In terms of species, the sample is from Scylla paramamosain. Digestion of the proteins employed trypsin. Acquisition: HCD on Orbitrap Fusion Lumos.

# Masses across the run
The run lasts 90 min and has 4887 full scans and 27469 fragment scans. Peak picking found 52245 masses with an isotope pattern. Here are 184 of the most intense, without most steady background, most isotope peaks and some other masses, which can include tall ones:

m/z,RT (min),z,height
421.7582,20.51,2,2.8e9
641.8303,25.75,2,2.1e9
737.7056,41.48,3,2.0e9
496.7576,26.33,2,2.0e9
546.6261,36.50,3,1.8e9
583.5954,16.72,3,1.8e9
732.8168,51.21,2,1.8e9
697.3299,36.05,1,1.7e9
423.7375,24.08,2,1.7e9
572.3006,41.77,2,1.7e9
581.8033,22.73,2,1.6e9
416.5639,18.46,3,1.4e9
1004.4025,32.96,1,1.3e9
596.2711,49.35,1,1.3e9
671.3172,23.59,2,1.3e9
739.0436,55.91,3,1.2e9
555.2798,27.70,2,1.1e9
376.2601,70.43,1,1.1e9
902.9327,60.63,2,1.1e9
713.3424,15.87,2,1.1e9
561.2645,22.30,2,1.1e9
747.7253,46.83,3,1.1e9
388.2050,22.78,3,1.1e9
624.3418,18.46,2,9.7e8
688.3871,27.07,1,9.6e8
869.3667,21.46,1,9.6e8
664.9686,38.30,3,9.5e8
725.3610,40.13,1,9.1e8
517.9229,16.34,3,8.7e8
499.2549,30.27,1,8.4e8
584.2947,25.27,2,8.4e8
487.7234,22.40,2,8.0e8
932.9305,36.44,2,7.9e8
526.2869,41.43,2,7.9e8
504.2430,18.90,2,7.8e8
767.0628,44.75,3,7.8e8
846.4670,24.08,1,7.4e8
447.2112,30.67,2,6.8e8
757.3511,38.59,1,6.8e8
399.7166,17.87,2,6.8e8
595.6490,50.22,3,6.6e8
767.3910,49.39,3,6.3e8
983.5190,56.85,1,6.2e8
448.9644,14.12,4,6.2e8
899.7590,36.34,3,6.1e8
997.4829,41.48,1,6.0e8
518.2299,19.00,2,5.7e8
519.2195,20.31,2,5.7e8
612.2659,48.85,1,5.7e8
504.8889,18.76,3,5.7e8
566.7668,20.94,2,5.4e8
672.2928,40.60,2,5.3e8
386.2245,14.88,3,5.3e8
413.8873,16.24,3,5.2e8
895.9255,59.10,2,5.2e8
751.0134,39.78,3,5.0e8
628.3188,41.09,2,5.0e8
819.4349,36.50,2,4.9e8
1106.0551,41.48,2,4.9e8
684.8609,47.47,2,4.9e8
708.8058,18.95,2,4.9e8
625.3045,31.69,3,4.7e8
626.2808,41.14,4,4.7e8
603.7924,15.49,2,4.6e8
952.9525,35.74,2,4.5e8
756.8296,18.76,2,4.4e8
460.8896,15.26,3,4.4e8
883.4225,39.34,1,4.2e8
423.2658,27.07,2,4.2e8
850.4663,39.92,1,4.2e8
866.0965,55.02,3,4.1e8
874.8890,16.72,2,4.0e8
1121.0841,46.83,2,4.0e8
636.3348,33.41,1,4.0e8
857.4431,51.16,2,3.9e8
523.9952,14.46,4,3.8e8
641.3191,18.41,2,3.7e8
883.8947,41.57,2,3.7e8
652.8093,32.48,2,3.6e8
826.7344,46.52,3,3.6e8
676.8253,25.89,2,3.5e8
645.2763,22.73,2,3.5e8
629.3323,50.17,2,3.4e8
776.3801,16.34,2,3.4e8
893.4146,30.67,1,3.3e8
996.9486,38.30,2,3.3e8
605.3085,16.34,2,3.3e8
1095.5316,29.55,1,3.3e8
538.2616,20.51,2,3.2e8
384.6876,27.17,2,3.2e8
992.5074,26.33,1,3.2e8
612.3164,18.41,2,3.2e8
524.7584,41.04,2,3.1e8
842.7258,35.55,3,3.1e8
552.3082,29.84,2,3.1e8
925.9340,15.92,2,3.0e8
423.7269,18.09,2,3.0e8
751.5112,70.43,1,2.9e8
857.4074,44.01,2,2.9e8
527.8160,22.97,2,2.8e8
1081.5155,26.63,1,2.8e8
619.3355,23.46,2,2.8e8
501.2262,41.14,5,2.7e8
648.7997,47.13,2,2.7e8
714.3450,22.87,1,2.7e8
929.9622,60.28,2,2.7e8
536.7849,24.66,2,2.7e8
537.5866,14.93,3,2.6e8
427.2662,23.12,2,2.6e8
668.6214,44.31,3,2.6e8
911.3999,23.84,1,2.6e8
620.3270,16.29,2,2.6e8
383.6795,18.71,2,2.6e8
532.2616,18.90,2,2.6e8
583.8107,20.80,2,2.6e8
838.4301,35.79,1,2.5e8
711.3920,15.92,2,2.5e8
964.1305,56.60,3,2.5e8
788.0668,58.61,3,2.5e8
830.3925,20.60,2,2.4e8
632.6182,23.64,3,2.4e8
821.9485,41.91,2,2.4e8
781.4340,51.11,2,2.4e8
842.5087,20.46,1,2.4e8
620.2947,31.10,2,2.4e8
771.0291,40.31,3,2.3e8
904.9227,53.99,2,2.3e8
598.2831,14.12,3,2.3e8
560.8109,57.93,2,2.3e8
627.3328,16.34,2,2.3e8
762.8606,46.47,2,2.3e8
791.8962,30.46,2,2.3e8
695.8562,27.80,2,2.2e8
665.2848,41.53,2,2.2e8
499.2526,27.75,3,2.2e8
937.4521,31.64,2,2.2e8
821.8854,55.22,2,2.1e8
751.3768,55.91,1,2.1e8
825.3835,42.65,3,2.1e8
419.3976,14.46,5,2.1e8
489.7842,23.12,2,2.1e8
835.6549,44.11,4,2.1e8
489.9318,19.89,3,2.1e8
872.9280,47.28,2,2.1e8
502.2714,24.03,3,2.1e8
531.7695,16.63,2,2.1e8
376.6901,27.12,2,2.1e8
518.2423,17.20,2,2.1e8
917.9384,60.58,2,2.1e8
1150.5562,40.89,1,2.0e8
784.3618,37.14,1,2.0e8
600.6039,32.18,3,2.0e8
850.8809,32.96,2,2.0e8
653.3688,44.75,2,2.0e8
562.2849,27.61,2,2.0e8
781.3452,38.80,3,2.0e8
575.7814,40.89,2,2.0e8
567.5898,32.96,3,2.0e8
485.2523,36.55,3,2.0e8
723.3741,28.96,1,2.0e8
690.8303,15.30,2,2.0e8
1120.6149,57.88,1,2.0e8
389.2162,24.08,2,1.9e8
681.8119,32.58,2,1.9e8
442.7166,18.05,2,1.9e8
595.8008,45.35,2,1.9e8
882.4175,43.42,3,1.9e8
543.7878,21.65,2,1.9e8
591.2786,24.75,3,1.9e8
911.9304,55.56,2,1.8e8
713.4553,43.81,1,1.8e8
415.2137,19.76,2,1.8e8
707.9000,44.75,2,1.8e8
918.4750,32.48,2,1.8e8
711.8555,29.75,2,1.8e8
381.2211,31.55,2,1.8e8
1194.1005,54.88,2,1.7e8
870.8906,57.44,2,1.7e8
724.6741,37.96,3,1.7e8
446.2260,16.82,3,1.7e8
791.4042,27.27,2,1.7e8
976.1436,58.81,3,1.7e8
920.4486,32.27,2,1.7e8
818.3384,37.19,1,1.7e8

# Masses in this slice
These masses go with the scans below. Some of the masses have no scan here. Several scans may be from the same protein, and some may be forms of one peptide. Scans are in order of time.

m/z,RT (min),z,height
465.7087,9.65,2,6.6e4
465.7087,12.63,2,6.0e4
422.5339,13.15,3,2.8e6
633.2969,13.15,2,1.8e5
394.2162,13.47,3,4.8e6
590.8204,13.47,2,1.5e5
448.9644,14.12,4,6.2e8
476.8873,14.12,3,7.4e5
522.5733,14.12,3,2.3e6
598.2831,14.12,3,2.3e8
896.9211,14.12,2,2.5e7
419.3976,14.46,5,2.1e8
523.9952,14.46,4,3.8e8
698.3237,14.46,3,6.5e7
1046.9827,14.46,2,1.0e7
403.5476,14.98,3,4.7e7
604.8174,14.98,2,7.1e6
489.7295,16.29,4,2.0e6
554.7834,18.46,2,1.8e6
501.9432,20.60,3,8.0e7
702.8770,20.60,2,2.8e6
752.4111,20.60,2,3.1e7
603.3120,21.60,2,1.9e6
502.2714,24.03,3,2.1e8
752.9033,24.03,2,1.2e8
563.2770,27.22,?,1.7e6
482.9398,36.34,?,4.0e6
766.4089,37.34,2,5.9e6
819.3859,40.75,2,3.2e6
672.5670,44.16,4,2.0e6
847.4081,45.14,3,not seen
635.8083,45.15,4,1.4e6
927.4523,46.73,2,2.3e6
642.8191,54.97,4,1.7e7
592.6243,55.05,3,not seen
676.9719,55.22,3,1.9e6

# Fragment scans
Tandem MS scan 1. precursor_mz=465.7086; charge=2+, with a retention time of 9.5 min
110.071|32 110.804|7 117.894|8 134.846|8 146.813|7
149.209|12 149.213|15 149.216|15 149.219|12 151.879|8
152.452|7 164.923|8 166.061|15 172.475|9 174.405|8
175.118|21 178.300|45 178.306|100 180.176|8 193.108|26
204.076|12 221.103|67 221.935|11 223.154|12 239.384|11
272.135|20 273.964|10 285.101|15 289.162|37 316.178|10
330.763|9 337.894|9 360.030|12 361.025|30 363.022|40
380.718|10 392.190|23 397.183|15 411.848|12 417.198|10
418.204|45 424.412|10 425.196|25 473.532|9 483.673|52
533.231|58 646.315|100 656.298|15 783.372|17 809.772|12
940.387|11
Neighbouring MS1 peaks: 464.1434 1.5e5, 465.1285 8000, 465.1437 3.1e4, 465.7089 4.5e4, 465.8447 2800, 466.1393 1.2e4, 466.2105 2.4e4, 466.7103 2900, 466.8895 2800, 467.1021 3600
Explained peaks:
y1+: 175.118
y2+: 289.162
y3+: 418.204
y4+: 533.231
y5+: 646.315
y6+: 783.372
y6++: 392.190
b2+: 285.101
y2-NH3+: 272.135
b2-CH4SO+: 221.103
imm(H): 110.071
Peptide: M[+15.9949]HIDENR [very strong, 99%]

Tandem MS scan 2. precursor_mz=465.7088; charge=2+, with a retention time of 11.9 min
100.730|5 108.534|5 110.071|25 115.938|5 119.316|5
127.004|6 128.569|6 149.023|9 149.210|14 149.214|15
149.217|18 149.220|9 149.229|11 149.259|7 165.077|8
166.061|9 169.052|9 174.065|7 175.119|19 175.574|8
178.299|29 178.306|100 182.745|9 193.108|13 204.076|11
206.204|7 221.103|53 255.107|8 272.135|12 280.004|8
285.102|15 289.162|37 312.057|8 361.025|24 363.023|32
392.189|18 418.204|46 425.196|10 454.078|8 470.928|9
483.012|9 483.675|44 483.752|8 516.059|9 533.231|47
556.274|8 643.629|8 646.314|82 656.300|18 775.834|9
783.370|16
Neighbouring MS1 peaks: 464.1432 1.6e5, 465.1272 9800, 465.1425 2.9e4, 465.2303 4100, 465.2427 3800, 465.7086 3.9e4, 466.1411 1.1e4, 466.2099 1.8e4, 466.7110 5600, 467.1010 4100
The same precursor as scan 1, but 2 min later. Shared peaks include scan 1's b2+, y1+, y2+, y3+, y4+, y5+, y6+ and y6++.
Explained peaks:
y1+: 175.119
y2+: 289.162
y3+: 418.204
y4+: 533.231
y5+: 646.314
y6+: 783.370
y6++: 392.189
b2+: 285.102
y2-NH3+: 272.135
b2-CH4SO+: 221.103
imm(H): 110.071
Peptide: M[+15.9949]HIDENR [very strong, 99%]

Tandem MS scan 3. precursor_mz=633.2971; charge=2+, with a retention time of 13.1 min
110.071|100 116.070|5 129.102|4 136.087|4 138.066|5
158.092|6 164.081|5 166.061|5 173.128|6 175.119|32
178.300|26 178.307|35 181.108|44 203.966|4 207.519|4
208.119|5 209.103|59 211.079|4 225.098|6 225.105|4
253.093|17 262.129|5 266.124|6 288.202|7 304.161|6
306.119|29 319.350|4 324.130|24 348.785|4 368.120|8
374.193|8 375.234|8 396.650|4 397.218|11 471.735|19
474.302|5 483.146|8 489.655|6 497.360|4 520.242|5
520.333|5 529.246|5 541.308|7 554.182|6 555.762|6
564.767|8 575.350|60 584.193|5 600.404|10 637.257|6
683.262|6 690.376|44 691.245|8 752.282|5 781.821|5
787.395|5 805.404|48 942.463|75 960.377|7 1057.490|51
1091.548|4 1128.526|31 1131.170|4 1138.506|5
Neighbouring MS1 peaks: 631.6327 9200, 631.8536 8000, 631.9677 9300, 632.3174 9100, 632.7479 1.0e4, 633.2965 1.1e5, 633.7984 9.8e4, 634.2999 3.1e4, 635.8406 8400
Explained peaks:
y1+: 175.119
y2+: 288.202
y3+: 375.234
y4+: 474.302
y5+: 575.350
y6+: 690.376
y7+: 805.404
y8+: 942.463
y8++: 471.735
y9+: 1057.490
y9++: 529.246
y10+: 1128.526
y10++: 564.767
b2+: 209.103
b3+: 324.130
b6+: 691.245
b7++: 396.650
y1-NH3+: 158.092
y7-H2O+: 787.395
y9-H2O++: 520.242
y10-H2O++: 555.762
b3-H2O+: 306.119
b9-H2O+: 960.377
a2+: 181.108
int(DH-CO): 225.098
int(DH): 253.093
int(DHD): 368.120
int(DHDD): 483.146
imm(H): 110.071
Peptide: HADHDDTVSIR [very strong, 99%]

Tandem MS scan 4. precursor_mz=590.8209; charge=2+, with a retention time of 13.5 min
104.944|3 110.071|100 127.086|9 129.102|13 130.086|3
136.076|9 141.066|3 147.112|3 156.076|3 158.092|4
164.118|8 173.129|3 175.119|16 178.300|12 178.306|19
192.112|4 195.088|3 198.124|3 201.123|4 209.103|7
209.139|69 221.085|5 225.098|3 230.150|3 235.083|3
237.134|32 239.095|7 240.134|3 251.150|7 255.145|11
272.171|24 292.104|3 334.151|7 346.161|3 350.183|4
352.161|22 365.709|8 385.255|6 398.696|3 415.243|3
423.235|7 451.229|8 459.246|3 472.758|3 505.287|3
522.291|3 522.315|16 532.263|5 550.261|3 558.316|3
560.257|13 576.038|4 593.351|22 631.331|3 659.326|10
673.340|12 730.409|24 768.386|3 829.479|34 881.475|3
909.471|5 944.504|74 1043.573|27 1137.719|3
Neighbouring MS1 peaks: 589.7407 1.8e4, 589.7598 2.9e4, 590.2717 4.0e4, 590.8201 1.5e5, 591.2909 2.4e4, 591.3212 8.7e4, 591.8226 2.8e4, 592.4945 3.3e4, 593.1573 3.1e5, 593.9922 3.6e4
Explained peaks:
y1+: 175.119
y2+: 272.171
y3+: 385.255
y4+: 522.315
y5+: 593.351
y6+: 730.409
y6++: 365.709
y7+: 829.479
y7++: 415.243
y8+: 944.504
y8++: 472.758
y9+: 1043.573
y9++: 522.291
b2+: 237.134
b3+: 352.161
b4+: 451.229
b6+: 659.326
b7++: 398.696
b8+: 909.471
y1-NH3+: 158.092
y2-NH3+: 255.145
y4-NH3+: 505.287
b3-H2O+: 334.151
a2+: 209.139
a4+: 423.235
a6+: 631.331
a8+: 881.475
int(HA): 209.103
int(HI): 251.150
int(HAH): 346.161
int(HAHI): 459.246
imm(H): 110.071
Peptide: HVDVHAHIPR [very strong, 99%]

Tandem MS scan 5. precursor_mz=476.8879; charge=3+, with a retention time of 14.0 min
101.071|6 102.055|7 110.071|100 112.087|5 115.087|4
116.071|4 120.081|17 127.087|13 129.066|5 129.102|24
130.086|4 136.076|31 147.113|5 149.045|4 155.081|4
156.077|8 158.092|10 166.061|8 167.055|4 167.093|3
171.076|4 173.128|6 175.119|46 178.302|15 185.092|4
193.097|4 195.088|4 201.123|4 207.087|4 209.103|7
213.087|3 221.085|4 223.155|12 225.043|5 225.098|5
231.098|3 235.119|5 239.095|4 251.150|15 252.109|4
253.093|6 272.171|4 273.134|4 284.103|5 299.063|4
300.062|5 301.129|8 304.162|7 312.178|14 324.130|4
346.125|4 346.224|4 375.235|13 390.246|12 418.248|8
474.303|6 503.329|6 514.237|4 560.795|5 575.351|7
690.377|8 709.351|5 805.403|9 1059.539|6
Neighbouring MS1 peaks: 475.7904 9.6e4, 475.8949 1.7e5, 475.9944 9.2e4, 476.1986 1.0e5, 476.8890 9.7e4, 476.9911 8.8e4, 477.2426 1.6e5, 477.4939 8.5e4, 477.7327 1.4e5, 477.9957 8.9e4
Relative to scan 3, this peptide measures about 163.06 Da heavier. Recurring here: scan 3's y1+, y3+, y4+, y5+, y6+ and y7+.
Explained peaks:
y1+: 175.119
y3+: 375.235
y4+: 474.303
y5+: 575.351
y6+: 690.377
y7+: 805.403
b2+: 301.129
y1-NH3+: 158.092
a2+: 273.134
int(TV-CO): 173.128
int(TV): 201.123
int(HA): 209.103
int(DH-CO): 225.098
int(DH): 253.093
int(HAD): 324.130
imm(H): 110.071
imm(R-NH3): 112.087
imm(Y): 136.076
Peptide: YHADHDDTVSIR [very strong, 99%]

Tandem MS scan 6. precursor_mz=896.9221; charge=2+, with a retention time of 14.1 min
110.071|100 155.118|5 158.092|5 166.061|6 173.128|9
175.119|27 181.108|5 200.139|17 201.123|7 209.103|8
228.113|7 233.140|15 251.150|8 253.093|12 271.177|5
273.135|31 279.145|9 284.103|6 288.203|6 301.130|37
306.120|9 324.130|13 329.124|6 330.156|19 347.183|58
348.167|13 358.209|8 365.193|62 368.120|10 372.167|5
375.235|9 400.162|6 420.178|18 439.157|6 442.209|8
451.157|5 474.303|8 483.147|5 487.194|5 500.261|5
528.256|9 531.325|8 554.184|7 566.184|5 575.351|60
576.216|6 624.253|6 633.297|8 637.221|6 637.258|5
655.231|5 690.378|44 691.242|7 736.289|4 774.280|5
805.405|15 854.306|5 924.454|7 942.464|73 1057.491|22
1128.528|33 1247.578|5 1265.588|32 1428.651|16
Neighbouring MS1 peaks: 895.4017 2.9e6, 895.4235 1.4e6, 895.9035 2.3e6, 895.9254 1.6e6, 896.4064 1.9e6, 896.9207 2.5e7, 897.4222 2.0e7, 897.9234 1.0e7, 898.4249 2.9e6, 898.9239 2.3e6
Relative to scan 5, the neutral mass is about 364.19 Da heavier. The two peak together, so the shorter may have broken off the longer in the ion source. The peaks in common include that scan's y1+, y3+, y4+, y5+, y6+ and y7+.
Explained peaks:
y1+: 175.119
y2+: 288.203
y3+: 375.235
y4+: 474.303
y5+: 575.351
y6+: 690.378
y7+: 805.405
y8+: 942.464
y9+: 1057.491
y10+: 1128.528
y11+: 1265.588
y11++: 633.297
y12+: 1428.651
b3+: 365.193
b4+: 528.256
y1-NH3+: 158.092
y2-NH3+: 271.177
y3-NH3+: 358.209
y8-H2O+: 924.454
y11-H2O+: 1247.578
b3-H2O+: 347.183
b3-NH3+: 348.167
a2+: 200.139
a4+: 500.261
int(TV-CO): 173.128
int(HA-CO): 181.108
int(TV): 201.123
int(HA): 209.103
int(IH): 251.150
int(DH): 253.093
int(HY-CO): 273.135
int(HY): 301.130
int(HAD): 324.130
int(DHD): 368.120
int(YHA): 372.167
int(ADHD): 439.157
int(DHDD): 483.147
int(YHAD): 487.194
imm(H): 110.071
Peptide: NIHYHADHDDTVSIR [very strong, 99%]

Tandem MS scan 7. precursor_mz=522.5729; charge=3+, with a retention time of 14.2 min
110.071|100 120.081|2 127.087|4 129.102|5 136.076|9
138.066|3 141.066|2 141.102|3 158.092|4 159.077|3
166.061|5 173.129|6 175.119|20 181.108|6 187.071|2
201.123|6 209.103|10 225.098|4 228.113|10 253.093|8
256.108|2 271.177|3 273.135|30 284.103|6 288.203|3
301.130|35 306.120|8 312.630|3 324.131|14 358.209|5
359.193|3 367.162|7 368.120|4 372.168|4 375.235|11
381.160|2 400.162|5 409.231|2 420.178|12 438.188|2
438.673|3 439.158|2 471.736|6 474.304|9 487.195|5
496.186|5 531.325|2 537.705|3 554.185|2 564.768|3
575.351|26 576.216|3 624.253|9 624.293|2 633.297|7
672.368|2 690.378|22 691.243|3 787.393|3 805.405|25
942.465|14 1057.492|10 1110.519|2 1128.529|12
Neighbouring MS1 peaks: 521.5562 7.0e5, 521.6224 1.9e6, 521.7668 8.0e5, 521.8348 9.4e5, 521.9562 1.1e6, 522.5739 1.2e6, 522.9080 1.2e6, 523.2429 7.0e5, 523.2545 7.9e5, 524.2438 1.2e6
Relative to scan 5, this peptide measures about 137.06 Da heavier. The two peak together, so the shorter may have broken off the longer in the ion source. Recurring here: that scan's y1+, y3+, y4+, y5+, y6+ and y7+. Moved by the same mass: that scan's b2+ to 438.188 (b3+ here).
Explained peaks:
y1+: 175.119
y2+: 288.203
y3+: 375.235
y4+: 474.304
y5+: 575.351
y6+: 690.378
y7+: 805.405
y8+: 942.465
y8++: 471.736
y9+: 1057.492
y10+: 1128.529
y10++: 564.768
y11++: 633.297
b2+: 301.130
b3+: 438.188
b5+: 624.253
b5++: 312.630
b6++: 381.160
b7++: 438.673
b8++: 496.186
y1-NH3+: 158.092
y2-NH3+: 271.177
y3-NH3+: 358.209
y6-H2O+: 672.368
y7-H2O+: 787.393
y10-H2O+: 1110.519
y11-H2O++: 624.293
b3-H2O+: 420.178
b9-H2O++: 537.705
a2+: 273.135
int(AD-CO): 159.077
int(TV-CO): 173.129
int(HA-CO): 181.108
int(AD): 187.071
int(TV): 201.123
int(HA): 209.103
int(DH-CO): 225.098
int(DH): 253.093
int(HAD): 324.131
int(DHD): 368.120
int(YHA): 372.168
int(ADHD): 439.158
int(YHAD): 487.195
imm(H): 110.071
imm(Y): 136.076
Peptide: HYHADHDDTVSIR [very strong, 99%]

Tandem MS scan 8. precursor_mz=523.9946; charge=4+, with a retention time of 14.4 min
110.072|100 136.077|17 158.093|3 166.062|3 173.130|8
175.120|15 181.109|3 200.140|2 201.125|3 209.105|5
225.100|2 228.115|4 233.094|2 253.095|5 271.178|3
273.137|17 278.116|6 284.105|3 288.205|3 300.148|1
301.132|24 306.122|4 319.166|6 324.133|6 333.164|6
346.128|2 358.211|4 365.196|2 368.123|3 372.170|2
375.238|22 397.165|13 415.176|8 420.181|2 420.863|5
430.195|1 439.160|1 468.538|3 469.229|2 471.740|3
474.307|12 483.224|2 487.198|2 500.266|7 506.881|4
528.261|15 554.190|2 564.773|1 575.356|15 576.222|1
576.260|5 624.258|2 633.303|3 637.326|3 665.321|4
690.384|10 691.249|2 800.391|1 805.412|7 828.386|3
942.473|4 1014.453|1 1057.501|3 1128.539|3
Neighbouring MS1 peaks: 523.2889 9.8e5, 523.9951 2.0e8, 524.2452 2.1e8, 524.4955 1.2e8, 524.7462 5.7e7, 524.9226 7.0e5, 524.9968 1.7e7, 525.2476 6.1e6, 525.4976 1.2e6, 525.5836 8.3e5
Compared with scan 6, this peptide measures about 300.12 Da heavier. Shared peaks include scan 6's y4+, y5+, y6+, y7+, y8+, y9+, y10+ and y11++. Shifted by that mass: scan 6's b3+ to 665.321 (b5+ here), b4+ to 828.386 (b6+ here).
Explained peaks:
y1+: 175.120
y2+: 288.205
y3+: 375.238
y4+: 474.307
y5+: 575.356
y6+: 690.384
y7+: 805.412
y8+: 942.473
y8++: 471.740
y9+: 1057.501
y10+: 1128.539
y10++: 564.773
y11++: 633.303
b2+: 301.132
b3+: 415.176
b4+: 528.261
b5+: 665.321
b5++: 333.164
b6+: 828.386
b7++: 483.224
b9++: 576.260
b10+++: 430.195
b11+++: 468.538
b12+++: 506.881
y1-NH3+: 158.093
y2-NH3+: 271.178
y3-NH3+: 358.211
b3-H2O+: 397.165
a2+: 273.137
a4+: 500.266
a5+: 637.326
a6+: 800.391
int(TV-CO): 173.130
int(HA-CO): 181.109
int(TV): 201.125
int(HA): 209.105
int(DH-CO): 225.100
int(DH): 253.095
int(YN): 278.116
int(HAD): 324.133
int(NIH): 365.196
int(DHD): 368.123
int(YHA): 372.170
int(ADHD): 439.160
int(YHAD): 487.198
imm(H): 110.072
imm(Y): 136.077
Peptide: HYNIHYHADHDDTVSIR [very strong, 99%]

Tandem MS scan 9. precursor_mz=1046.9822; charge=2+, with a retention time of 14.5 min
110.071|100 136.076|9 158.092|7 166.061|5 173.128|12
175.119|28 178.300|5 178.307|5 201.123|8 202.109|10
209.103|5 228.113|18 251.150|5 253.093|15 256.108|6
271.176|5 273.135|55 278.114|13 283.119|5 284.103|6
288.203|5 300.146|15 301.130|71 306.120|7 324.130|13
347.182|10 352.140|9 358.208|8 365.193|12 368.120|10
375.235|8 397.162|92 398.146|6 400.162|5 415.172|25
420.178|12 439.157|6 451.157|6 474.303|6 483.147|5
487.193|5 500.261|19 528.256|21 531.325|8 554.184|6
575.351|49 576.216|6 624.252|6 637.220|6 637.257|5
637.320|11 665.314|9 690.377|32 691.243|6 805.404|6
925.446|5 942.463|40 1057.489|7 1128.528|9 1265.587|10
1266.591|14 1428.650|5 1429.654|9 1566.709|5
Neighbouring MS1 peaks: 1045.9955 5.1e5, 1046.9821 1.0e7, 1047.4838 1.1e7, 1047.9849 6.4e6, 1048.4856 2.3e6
The same neutral mass as scan 8, at another charge and at about the same time. The peaks in common include scan 8's y3+, y4+, y5+, y6+, y7+, y8+, y9+ and y10+.
Explained peaks:
y1+: 175.119
y2+: 288.203
y3+: 375.235
y4+: 474.303
y5+: 575.351
y6+: 690.377
y7+: 805.404
y8+: 942.463
y9+: 1057.489
y10+: 1128.528
y11+: 1265.587
y12+: 1428.650
b2+: 301.130
b3+: 415.172
b4+: 528.256
b5+: 665.314
y1-NH3+: 158.092
y2-NH3+: 271.176
y3-NH3+: 358.208
y8-NH3+: 925.446
b2-H2O+: 283.119
b3-H2O+: 397.162
b3-NH3+: 398.146
a2+: 273.135
a4+: 500.261
a5+: 637.320
int(TV-CO): 173.128
int(TV): 201.123
int(HA): 209.103
int(IH): 251.150
int(DH): 253.093
int(YN): 278.114
int(HAD): 324.130
int(NIH): 365.193
int(DHD): 368.120
int(ADHD): 439.157
int(DHDD): 483.147
int(YHAD): 487.193
imm(H): 110.071
imm(Y): 136.076
y11+ iso1: 1266.591
Peptide: HYNIHYHADHDDTVSIR [very strong, 99%]

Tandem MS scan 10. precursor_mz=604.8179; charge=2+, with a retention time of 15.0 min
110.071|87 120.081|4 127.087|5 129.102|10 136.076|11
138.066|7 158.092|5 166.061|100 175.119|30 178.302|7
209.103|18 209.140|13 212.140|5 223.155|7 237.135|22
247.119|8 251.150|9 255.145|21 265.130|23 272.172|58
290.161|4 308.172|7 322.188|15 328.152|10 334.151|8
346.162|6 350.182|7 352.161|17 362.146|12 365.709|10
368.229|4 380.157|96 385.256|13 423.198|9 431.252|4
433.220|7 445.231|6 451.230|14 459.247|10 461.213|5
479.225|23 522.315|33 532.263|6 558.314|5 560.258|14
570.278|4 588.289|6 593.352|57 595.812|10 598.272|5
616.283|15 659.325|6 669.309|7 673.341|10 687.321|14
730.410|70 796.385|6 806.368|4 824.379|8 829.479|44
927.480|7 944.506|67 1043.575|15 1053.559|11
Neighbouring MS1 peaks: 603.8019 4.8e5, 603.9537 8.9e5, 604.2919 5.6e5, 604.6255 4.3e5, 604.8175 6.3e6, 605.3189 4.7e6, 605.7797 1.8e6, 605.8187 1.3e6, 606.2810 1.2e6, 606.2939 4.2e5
Against scan 4, this peptide measures about 27.99 Da heavier. The peaks in common include scan 4's y3+, y4+, y5+, y6+, y6++, y7+, y8+ and y9+. Shifted by that mass: that scan's b2+ to 265.130, b3+ to 380.157, b4+ to 479.225, b6+ to 687.321.
Explained peaks:
y1+: 175.119
y2+: 272.172
y3+: 385.256
y4+: 522.315
y5+: 593.352
y6+: 730.410
y6++: 365.709
y7+: 829.479
y8+: 944.506
y9+: 1043.575
b1+: 166.061
b2+: 265.130
b3+: 380.157
b4+: 479.225
b5+: 616.283
b6+: 687.321
b7+: 824.379
y1-NH3+: 158.092
y2-NH3+: 255.145
y3-NH3+: 368.229
y8-NH3+: 927.480
b2-H2O+: 247.119
b3-H2O+: 362.146
b4-H2O+: 461.213
b5-H2O+: 598.272
b6-H2O+: 669.309
b7-H2O+: 806.368
a1+: 138.066
a2+: 237.135
a3+: 352.161
a4+: 451.230
a5+: 588.289
a6+: 659.325
a7+: 796.385
parent-H2O++: 595.812
int(HA): 209.103
int(HI-CO): 223.155
int(HI): 251.150
int(VHA): 308.172
int(AHI): 322.188
int(HAH): 346.162
int(DVHA): 423.198
int(VHAH): 445.231
int(HAHI): 459.247
imm(H): 110.071
Peptide: [+27.9949]-HVDVHAHIPR [strong, 90%]

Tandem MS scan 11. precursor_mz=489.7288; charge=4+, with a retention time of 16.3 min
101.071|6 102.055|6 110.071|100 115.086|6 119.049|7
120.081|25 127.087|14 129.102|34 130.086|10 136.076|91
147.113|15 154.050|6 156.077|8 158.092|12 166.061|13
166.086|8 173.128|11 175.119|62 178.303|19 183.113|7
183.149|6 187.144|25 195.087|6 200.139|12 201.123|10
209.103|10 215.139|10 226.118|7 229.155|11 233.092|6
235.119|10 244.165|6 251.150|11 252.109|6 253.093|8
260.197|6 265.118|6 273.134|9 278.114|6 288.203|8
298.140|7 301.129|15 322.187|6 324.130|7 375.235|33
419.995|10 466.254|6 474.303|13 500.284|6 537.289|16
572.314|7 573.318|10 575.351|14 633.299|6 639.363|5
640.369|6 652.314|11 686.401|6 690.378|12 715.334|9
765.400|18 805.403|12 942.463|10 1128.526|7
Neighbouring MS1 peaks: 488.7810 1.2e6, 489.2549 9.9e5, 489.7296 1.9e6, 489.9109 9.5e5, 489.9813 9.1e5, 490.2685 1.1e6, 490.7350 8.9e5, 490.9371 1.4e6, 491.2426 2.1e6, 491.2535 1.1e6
Relative to scan 8, the neutral mass is about 137.06 Da lighter. The peaks in common include scan 8's y3+, y4+, y5+, y6+, y7+, y8+, y10+ and y11++. Shifted by that mass: scan 8's b3+ to 278.114 (b2+ here).
Explained peaks:
y1+: 175.119
y2+: 288.203
y3+: 375.235
y4+: 474.303
y5+: 575.351
y6+: 690.378
y7+: 805.403
y8+: 942.463
y10+: 1128.526
y11++: 633.299
b2+: 278.114
y1-NH3+: 158.092
int(TV-CO): 173.128
int(TV-H2O): 183.113
int(TV): 201.123
int(HA): 209.103
int(IH): 251.150
int(DH): 253.093
int(HY-CO): 273.134
int(HY): 301.129
int(HAD): 324.130
imm(H): 110.071
imm(Y): 136.076
Peptide: YNIHYHADHDDTVSIR [very strong, 99%]

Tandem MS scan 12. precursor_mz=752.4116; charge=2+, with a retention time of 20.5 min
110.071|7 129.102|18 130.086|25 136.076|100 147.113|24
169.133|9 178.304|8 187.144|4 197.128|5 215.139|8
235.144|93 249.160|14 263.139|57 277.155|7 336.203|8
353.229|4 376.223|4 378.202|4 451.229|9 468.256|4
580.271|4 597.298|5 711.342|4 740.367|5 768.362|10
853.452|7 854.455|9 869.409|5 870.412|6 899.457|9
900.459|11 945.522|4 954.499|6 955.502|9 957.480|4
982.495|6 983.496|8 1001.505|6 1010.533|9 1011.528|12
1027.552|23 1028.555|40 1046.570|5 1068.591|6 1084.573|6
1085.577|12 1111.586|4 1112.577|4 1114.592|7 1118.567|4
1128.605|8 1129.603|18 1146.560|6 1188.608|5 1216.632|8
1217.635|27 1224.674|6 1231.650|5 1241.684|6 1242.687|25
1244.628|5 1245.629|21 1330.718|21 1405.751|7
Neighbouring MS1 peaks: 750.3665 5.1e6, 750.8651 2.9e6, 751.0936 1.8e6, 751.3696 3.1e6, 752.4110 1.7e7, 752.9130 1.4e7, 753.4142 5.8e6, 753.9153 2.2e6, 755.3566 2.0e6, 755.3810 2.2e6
Explained peaks:
y1+: 147.113
y9+: 1027.552
y10+: 1128.605
y11+: 1241.684
b2+: 263.139
b3+: 376.223
b11+: 1244.628
y1-H2O+: 129.102
y1-NH3+: 130.086
y9-NH3+: 1010.533
a2+: 235.144
a11+: 1216.632
int(PV-CO): 169.133
int(LT-CO): 187.144
int(PV): 197.128
int(LT): 215.139
int(YL-CO): 249.160
int(YL): 277.155
int(PVR): 353.229
int(YLT): 378.202
int(PVRD): 468.256
int(PVRDE): 597.298
int(PVRDEN): 711.342
imm(Y): 136.076
y9-NH3+ iso1: 1011.528
Peptide: VYLTPVRDENGIK [strong, 90%]

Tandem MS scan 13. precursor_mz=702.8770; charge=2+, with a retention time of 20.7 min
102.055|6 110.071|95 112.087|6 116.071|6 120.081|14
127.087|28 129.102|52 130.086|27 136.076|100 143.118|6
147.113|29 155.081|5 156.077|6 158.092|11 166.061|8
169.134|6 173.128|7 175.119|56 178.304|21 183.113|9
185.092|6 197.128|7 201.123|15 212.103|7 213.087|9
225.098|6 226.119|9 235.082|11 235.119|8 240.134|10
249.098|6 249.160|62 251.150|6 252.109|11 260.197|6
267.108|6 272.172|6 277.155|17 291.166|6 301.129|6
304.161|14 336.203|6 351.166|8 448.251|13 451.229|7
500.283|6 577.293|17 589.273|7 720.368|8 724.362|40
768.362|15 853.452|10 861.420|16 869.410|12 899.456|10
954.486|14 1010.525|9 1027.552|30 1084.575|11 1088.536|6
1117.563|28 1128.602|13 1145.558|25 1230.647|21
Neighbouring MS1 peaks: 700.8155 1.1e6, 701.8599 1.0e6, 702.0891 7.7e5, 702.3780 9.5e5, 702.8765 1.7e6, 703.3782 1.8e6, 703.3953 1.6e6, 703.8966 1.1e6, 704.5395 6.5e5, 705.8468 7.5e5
Against scan 12, the neutral mass is about 99.07 Da lighter. The two peak together, so the shorter may have broken off the longer in the ion source. Shared peaks include scan 12's y1+, y9+ and y10+. Shifted by that mass: scan 12's b3+ to 277.155 (b2+ here), b11+ to 1145.558 (b10+ here).
Explained peaks:
y1+: 147.113
y2+: 260.197
y9+: 1027.552
y10+: 1128.602
b2+: 277.155
b9+: 1088.536
b10+: 1145.558
y1-H2O+: 129.102
y1-NH3+: 130.086
y9-NH3+: 1010.525
a2+: 249.160
a10+: 1117.563
imm(E): 102.055
imm(R-NH3): 112.087
imm(Y): 136.076
Peptide: YLTPVRDENGIK [moderate, 80%]

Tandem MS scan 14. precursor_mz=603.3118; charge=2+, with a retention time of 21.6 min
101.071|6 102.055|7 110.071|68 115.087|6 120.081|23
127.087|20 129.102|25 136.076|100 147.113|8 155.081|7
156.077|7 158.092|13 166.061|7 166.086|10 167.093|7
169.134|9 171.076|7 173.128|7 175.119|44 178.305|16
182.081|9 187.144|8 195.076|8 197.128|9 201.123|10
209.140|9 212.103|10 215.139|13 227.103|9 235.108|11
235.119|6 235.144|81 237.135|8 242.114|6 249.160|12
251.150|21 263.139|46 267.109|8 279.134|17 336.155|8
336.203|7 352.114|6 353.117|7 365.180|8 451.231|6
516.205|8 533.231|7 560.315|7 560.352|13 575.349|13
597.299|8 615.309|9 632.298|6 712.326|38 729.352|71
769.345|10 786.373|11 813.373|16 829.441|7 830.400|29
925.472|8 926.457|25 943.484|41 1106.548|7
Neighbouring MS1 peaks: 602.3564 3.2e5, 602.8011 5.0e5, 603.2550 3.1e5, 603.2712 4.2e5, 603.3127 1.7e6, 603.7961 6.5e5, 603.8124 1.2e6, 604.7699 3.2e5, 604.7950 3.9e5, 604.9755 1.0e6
Against scan 12, the neutral mass is about 298.20 Da lighter. Shared peaks include scan 12's b2+. Shifted by that mass: that scan's y9+ to 729.352 (y6+ here), y10+ to 830.400 (y7+ here), y11+ to 943.484 (y8+ here).
Explained peaks:
y4+: 533.231
y5+: 632.298
y6+: 729.352
y6++: 365.180
y7+: 830.400
y8+: 943.484
y9+: 1106.548
b2+: 263.139
y4-NH3+: 516.205
y6-NH3+: 712.326
y7-NH3+: 813.373
y8-H2O+: 925.472
y8-NH3+: 926.457
a2+: 235.144
int(PV-CO): 169.134
int(LT-CO): 187.144
int(PV): 197.128
int(LT): 215.139
int(PVRDE): 597.299
imm(E): 102.055
imm(Y): 136.076
Peptide: VYLTPVRDEN [very strong, 99%]

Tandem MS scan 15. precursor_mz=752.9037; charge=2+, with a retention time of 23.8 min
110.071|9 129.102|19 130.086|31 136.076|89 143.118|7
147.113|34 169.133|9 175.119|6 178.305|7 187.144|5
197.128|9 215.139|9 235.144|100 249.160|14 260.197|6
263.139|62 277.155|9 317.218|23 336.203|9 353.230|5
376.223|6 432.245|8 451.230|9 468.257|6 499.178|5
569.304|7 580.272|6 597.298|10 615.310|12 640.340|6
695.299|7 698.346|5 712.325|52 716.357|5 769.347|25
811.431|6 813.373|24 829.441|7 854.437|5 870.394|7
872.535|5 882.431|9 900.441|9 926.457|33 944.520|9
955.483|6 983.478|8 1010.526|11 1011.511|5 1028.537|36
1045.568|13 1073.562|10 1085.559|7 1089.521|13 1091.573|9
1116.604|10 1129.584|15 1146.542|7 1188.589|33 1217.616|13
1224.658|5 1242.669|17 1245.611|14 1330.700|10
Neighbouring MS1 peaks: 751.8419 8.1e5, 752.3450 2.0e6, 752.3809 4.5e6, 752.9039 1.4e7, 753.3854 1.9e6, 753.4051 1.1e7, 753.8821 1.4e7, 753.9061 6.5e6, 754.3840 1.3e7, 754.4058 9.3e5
Compared with scan 12, this peptide measures about 0.98 Da heavier. Recurring here: scan 12's b2+, b3+ and y1+. Shifted by that mass: that scan's b11+ to 1245.611, y9+ to 1028.537, y10+ to 1129.584, y11+ to 1242.669.
Explained peaks:
y1+: 147.113
y2+: 260.197
y3+: 317.218
y4+: 432.245
y9+: 1028.537
y10+: 1129.584
y11+: 1242.669
b2+: 263.139
b3+: 376.223
b8+: 944.520
b9+: 1073.562
b10+: 1188.589
b11+: 1245.611
y1-H2O+: 129.102
y1-NH3+: 130.086
y9-H2O+: 1010.526
y9-NH3+: 1011.511
y11-H2O+: 1224.658
a2+: 235.144
a9+: 1045.568
a11+: 1217.616
int(PV-CO): 169.133
int(LT-CO): 187.144
int(PV): 197.128
int(LT): 215.139
int(YL-CO): 249.160
int(YL): 277.155
int(PVR): 353.230
int(PVRD): 468.257
int(PVRDE): 597.298
int(PVRDEN[+0.9840]): 712.325
imm(Y): 136.076
Peptide: VYLTPVRDEN[+0.9840]GIK [very strong, 99%]

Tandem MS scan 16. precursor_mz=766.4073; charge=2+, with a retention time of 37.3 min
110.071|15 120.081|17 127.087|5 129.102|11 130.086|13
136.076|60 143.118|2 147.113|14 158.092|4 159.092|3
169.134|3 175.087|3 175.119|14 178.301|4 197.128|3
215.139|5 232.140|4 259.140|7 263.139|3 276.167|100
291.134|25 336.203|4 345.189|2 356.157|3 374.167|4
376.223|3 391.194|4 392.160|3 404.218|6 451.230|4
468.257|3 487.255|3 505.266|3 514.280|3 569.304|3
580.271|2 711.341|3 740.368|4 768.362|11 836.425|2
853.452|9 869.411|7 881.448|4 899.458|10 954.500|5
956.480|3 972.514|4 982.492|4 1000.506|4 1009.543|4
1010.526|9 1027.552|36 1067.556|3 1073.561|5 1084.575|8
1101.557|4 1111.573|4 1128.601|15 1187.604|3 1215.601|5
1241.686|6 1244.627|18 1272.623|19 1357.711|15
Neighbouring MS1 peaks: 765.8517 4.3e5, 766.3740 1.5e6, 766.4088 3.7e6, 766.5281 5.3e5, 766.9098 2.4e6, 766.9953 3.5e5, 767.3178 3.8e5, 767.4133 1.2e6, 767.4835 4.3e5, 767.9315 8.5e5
Compared with scan 12, this peptide measures about 27.99 Da heavier. Shared peaks include scan 12's y1+, y9+, y10+ and y11+. Shifted by that mass: scan 12's b2+ to 291.134, b3+ to 404.218, b11+ to 1272.623.
Explained peaks:
y1+: 147.113
y9+: 1027.552
y9++: 514.280
y10+: 1128.601
y11+: 1241.686
b2+: 291.134
b3+: 404.218
b4+: 505.266
b8+: 972.514
b9+: 1101.557
b10+: 1215.601
b11+: 1272.623
y1-H2O+: 129.102
y1-NH3+: 130.086
y9-H2O+: 1009.543
y9-NH3+: 1010.526
y10-NH3+: 1111.573
b4-H2O+: 487.255
b8-H2O+: 954.500
a2+: 263.139
a3+: 376.223
a9+: 1073.561
a10+: 1187.604
a11+: 1244.627
int(PV-CO): 169.134
int(PV): 197.128
int(LT): 215.139
int(PVRD): 468.257
int(PVRDEN): 711.341
imm(Y): 136.076
Peptide: [+27.9949]-VYLTPVRDENGIK [strong, 85%]

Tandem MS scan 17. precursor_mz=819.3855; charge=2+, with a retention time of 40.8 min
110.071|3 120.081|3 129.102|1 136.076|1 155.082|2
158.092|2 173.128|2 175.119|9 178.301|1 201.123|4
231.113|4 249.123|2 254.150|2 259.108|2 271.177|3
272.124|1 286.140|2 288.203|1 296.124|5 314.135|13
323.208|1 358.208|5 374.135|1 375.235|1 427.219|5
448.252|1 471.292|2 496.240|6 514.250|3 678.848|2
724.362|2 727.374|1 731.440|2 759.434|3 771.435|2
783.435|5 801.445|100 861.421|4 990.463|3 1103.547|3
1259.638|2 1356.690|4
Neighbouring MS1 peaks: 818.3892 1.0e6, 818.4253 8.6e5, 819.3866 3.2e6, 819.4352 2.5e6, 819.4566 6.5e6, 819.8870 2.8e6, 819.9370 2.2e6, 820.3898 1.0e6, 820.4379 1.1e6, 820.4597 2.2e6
Explained peaks:
y1-H2O+: 129.102
b2-H2O+: 259.108
b3-H2O+: 374.135
a2+: 249.123
imm(F): 120.081
Peptide: EFDLGNSLDTADNVK [weak, 60%]

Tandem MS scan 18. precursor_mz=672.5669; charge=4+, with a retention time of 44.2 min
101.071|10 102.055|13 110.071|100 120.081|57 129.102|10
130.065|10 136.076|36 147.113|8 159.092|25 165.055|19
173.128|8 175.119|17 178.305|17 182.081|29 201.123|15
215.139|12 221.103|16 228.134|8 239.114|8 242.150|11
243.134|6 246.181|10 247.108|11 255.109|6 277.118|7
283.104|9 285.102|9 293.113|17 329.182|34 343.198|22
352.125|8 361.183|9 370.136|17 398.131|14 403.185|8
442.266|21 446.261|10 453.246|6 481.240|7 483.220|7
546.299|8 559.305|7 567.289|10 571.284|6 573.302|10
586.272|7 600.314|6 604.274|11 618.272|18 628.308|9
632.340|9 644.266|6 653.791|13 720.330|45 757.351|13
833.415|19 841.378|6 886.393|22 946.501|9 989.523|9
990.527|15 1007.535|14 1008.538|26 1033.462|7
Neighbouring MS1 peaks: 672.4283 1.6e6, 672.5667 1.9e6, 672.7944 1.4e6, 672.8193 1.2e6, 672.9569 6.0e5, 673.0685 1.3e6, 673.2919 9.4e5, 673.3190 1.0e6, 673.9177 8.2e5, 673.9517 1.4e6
Explained peaks:
y1+: 147.113
y2+: 246.181
y4+: 446.261
y5+: 632.340
b2+: 285.102
b9++: 618.272
b10++: 653.791
y1-H2O+: 129.102
b2-CH4SO+: 221.103
b6-NH3++: 370.136
int(ENRW): 586.272
imm(E): 102.055
imm(H): 110.071
imm(F): 120.081
imm(W): 159.092
Peptide: M[+15.9949]HIDENRWHAIM[+15.9949]IDNFWAEVK [strong, 90%]

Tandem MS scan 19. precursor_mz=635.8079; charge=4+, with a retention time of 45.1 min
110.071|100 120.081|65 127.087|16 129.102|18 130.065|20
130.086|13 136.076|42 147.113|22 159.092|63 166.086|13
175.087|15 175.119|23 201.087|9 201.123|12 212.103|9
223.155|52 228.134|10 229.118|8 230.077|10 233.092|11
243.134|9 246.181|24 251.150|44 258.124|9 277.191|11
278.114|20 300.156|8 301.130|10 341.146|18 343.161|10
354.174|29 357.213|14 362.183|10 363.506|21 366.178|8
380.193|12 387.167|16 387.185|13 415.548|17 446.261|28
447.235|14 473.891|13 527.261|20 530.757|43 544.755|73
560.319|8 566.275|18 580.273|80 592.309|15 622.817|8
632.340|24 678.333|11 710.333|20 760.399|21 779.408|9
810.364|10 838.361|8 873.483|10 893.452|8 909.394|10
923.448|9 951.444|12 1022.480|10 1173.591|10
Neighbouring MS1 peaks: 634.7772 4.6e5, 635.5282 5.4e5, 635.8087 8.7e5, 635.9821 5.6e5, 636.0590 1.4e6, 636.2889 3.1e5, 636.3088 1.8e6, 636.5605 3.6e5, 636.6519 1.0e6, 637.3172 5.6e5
Compared with scan 18, this peptide measures about 147.04 Da lighter. Recurring here: that scan's y1+, y2+, y4+ and y5+. Shifted by that mass, divided by the ion's charge: scan 18's b9++ to 544.755 (b8++ here), b10++ to 580.273 (b9++ here).
Explained peaks:
y1+: 147.113
y2+: 246.181
y4+: 446.261
y5+: 632.340
y6+: 779.408
y7+: 893.452
b2+: 251.150
b3+: 366.178
b7+: 951.444
b8++: 544.755
b8+++: 363.506
b9++: 580.273
b9+++: 387.185
b11++: 710.333
b11+++: 473.891
y1-H2O+: 129.102
y1-NH3+: 130.086
y3-H2O+: 357.213
a2+: 223.155
a7+: 923.448
int(AE): 201.087
int(ID-CO): 201.123
int(ID): 229.118
int(DN): 230.077
int(WA): 258.124
int(AEV): 300.156
int(IDN): 343.161
int(WAE): 387.167
imm(H): 110.071
imm(F): 120.081
imm(W): 159.092
Peptide: HIDENRWHAIM[+15.9949]IDNFWAEVK [very strong, 99%]

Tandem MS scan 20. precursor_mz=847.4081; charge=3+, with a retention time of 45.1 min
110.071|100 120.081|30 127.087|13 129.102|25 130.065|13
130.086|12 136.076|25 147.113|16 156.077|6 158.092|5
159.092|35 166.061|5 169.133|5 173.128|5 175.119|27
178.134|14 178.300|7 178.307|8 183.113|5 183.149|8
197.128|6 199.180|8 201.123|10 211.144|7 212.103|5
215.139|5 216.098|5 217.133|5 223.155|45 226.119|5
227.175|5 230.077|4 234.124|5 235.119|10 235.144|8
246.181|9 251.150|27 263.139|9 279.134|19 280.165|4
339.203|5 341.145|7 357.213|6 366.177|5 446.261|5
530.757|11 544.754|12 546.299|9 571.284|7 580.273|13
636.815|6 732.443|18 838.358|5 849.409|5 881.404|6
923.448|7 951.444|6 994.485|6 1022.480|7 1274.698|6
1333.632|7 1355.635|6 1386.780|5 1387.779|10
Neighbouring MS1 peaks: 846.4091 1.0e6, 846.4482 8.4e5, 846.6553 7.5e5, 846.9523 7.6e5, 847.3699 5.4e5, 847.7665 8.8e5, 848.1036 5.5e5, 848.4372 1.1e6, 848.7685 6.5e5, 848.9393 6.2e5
The same neutral mass as scan 19, at another charge and at about the same time. Recurring here: that scan's b2+, b3+, b7+, b8++, b9++, y1+, y2+ and y4+.
Explained peaks:
y1+: 147.113
y2+: 246.181
y4+: 446.261
b2+: 251.150
b3+: 366.177
b7+: 951.444
b8++: 544.754
b9++: 580.273
b10++: 636.815
b14++: 881.404
y1-H2O+: 129.102
y1-NH3+: 130.086
y3-H2O+: 357.213
a2+: 223.155
a7+: 923.448
int(DN): 230.077
imm(H): 110.071
imm(F): 120.081
imm(W): 159.092
Peptide: HIDENRWHAIM[+15.9949]IDNFWAEVK [very strong, 99%]

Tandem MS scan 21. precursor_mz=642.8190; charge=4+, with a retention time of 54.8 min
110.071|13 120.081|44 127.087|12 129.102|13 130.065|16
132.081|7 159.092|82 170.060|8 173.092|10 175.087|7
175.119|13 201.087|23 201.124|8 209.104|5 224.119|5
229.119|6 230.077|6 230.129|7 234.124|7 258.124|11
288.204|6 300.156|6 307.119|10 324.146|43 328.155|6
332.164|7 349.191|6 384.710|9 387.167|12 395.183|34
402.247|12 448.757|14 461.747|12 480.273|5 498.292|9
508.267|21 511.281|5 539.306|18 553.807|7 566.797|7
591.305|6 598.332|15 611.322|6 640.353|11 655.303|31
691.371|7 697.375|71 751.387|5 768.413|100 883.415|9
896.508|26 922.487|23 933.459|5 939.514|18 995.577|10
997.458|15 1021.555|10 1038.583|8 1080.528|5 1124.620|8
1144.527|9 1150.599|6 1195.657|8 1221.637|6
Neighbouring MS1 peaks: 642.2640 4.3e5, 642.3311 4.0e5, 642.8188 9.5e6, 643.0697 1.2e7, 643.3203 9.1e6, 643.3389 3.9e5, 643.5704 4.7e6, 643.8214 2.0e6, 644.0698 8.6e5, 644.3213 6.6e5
Explained peaks: -
Peptide: unidentified

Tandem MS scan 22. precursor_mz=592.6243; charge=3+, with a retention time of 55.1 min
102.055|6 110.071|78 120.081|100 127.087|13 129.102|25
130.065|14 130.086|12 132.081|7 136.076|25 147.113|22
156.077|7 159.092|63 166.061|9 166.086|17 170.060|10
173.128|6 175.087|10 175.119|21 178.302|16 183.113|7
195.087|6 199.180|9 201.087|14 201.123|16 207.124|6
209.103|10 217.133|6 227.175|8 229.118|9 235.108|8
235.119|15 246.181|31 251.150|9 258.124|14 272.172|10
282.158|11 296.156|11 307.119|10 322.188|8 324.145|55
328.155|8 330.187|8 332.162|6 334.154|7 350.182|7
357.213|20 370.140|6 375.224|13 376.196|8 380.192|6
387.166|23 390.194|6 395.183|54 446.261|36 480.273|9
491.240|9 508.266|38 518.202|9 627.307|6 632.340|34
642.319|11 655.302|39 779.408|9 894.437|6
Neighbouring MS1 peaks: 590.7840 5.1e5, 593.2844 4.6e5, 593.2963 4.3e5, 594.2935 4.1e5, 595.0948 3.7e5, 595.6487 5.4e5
Compared with scan 20, the neutral mass is about 764.35 Da lighter. Recurring here: that scan's y1+, y2+ and y4+.
Explained peaks:
y1+: 147.113
y2+: 246.181
y3+: 375.224
y4+: 446.261
y5+: 632.340
y6+: 779.408
b2+: 324.145
b3+: 395.183
b4+: 508.266
b5+: 655.302
b5++: 328.155
y1-H2O+: 129.102
y1-NH3+: 130.086
y3-H2O+: 357.213
a4+: 480.273
a5+: 627.307
int(AE): 201.087
int(ID-CO): 201.123
int(HA): 209.103
int(ID): 229.118
int(WA): 258.124
int(HAI): 322.188
int(AIM[+15.9949]): 332.162
int(FW): 334.154
int(WAE): 387.166
imm(E): 102.055
imm(H): 110.071
imm(F): 120.081
imm(W): 159.092
Peptide: WHAIM[+15.9949]IDNFWAEVK [very strong, 99%]

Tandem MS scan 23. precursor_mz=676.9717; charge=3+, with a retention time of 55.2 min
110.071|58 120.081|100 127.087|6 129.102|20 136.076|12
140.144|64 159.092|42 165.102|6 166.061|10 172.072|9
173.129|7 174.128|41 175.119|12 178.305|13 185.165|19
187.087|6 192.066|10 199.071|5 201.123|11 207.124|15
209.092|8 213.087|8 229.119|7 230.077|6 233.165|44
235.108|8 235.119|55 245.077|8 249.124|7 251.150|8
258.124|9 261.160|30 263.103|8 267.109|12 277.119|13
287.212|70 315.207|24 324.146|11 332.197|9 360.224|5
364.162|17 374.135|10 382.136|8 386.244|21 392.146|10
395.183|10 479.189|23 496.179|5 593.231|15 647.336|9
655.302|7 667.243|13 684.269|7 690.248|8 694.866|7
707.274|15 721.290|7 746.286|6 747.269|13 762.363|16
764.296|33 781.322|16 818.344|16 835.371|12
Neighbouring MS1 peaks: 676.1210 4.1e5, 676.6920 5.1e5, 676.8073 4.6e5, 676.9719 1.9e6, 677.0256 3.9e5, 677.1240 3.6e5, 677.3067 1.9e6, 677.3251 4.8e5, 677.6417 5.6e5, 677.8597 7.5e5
Explained peaks:
y3+: 360.224
y6+: 647.336
y7+: 762.363
b2+: 245.077
b3+: 392.146
y1-H2O+: 129.102
b3-H2O+: 374.135
imm(F): 120.081
Peptide: EDFEFDLGNSLDTADNVK [moderate, 75%]

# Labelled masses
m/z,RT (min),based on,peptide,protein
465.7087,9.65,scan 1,M[+15.9949]HIDENR,Tyrosinase copper-binding domain-containing protein (A0AAW0UCQ1)
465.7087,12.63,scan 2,M[+15.9949]HIDENR,Tyrosinase copper-binding domain-containing protein (A0AAW0UCQ1)
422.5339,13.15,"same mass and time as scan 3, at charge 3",HADHDDTVSIR,Tyrosinase copper-binding domain-containing protein (A0AAW0UCQ1)
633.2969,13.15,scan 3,HADHDDTVSIR,Tyrosinase copper-binding domain-containing protein (A0AAW0UCQ1)
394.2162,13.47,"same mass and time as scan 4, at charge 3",HVDVHAHIPR,Tyrosinase copper-binding domain-containing protein (A0AAW0UCQ1)
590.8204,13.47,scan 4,HVDVHAHIPR,Tyrosinase copper-binding domain-containing protein (A0AAW0UCQ1)
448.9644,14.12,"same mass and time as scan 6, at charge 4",NIHYHADHDDTVSIR,Tyrosinase copper-binding domain-containing protein (A0AAW0UCQ1)
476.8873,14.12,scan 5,YHADHDDTVSIR,Tyrosinase copper-binding domain-containing protein (A0AAW0UCQ1)
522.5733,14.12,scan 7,HYHADHDDTVSIR,Tyrosinase copper-binding domain-containing protein (A0AAW0UCQ1)
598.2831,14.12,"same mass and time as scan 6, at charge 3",NIHYHADHDDTVSIR,Tyrosinase copper-binding domain-containing protein (A0AAW0UCQ1)
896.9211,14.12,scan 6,NIHYHADHDDTVSIR,Tyrosinase copper-binding domain-containing protein (A0AAW0UCQ1)
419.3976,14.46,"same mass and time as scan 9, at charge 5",HYNIHYHADHDDTVSIR,Tyrosinase copper-binding domain-containing protein (A0AAW0UCQ1)
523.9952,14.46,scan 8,HYNIHYHADHDDTVSIR,Tyrosinase copper-binding domain-containing protein (A0AAW0UCQ1)
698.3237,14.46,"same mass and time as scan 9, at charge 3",HYNIHYHADHDDTVSIR,Tyrosinase copper-binding domain-containing protein (A0AAW0UCQ1)
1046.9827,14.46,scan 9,HYNIHYHADHDDTVSIR,Tyrosinase copper-binding domain-containing protein (A0AAW0UCQ1)
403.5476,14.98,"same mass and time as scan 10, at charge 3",[+27.9949]-HVDVHAHIPR,Tyrosinase copper-binding domain-containing protein (A0AAW0UCQ1)
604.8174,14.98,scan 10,[+27.9949]-HVDVHAHIPR,Tyrosinase copper-binding domain-containing protein (A0AAW0UCQ1)
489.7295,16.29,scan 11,YNIHYHADHDDTVSIR,Tyrosinase copper-binding domain-containing protein (A0AAW0UCQ1)
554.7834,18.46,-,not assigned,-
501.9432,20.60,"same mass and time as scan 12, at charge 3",VYLTPVRDENGIK,Tyrosinase copper-binding domain-containing protein (A0AAW0UCQ1)
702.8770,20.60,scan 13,YLTPVRDENGIK (uncertain),"Tyrosinase copper-binding domain-containing protein (A0AAW0UCQ1), if the peptide is right"
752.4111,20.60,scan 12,VYLTPVRDENGIK,Tyrosinase copper-binding domain-containing protein (A0AAW0UCQ1)
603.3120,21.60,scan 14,VYLTPVRDEN,Tyrosinase copper-binding domain-containing protein (A0AAW0UCQ1)
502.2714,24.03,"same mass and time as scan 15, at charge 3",VYLTPVRDEN[+0.9840]GIK,Tyrosinase copper-binding domain-containing protein (A0AAW0UCQ1)
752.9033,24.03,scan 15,VYLTPVRDEN[+0.9840]GIK,Tyrosinase copper-binding domain-containing protein (A0AAW0UCQ1)
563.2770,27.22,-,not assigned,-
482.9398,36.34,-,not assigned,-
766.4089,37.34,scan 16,[+27.9949]-VYLTPVRDENGIK,Tyrosinase copper-binding domain-containing protein (A0AAW0UCQ1)
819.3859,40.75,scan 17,EFDLGNSLDTADNVK (uncertain),"Tyrosinase copper-binding domain-containing protein (A0AAW0UCQ1), if the peptide is right"
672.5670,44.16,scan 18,M[+15.9949]HIDENRWHAIM[+15.9949]IDNFWAEVK,Tyrosinase copper-binding domain-containing protein (A0AAW0UCQ1)
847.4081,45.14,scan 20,HIDENRWHAIM[+15.9949]IDNFWAEVK,Tyrosinase copper-binding domain-containing protein (A0AAW0UCQ1)
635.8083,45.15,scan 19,HIDENRWHAIM[+15.9949]IDNFWAEVK,Tyrosinase copper-binding domain-containing protein (A0AAW0UCQ1)
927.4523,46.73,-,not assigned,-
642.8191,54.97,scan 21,not assigned,-
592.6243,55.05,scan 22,WHAIM[+15.9949]IDNFWAEVK,Tyrosinase copper-binding domain-containing protein (A0AAW0UCQ1)
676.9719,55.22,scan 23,EDFEFDLGNSLDTADNVK (uncertain),"Tyrosinase copper-binding domain-containing protein (A0AAW0UCQ1), if the peptide is right"

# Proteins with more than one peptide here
- Scans 1, 2, 3, 4, 5, 6, 7, 8, 9, 10, 11, 12, 14, 15, 16, 18, 19, 20 and 22: 13 peptides of Tyrosinase copper-binding domain-containing protein (O3P69_004987, A0AAW0UCQ1). These scans cover residues 457-466 and 473-523 of its 664 residues. Scans 13, 17 and 23 may belong here too.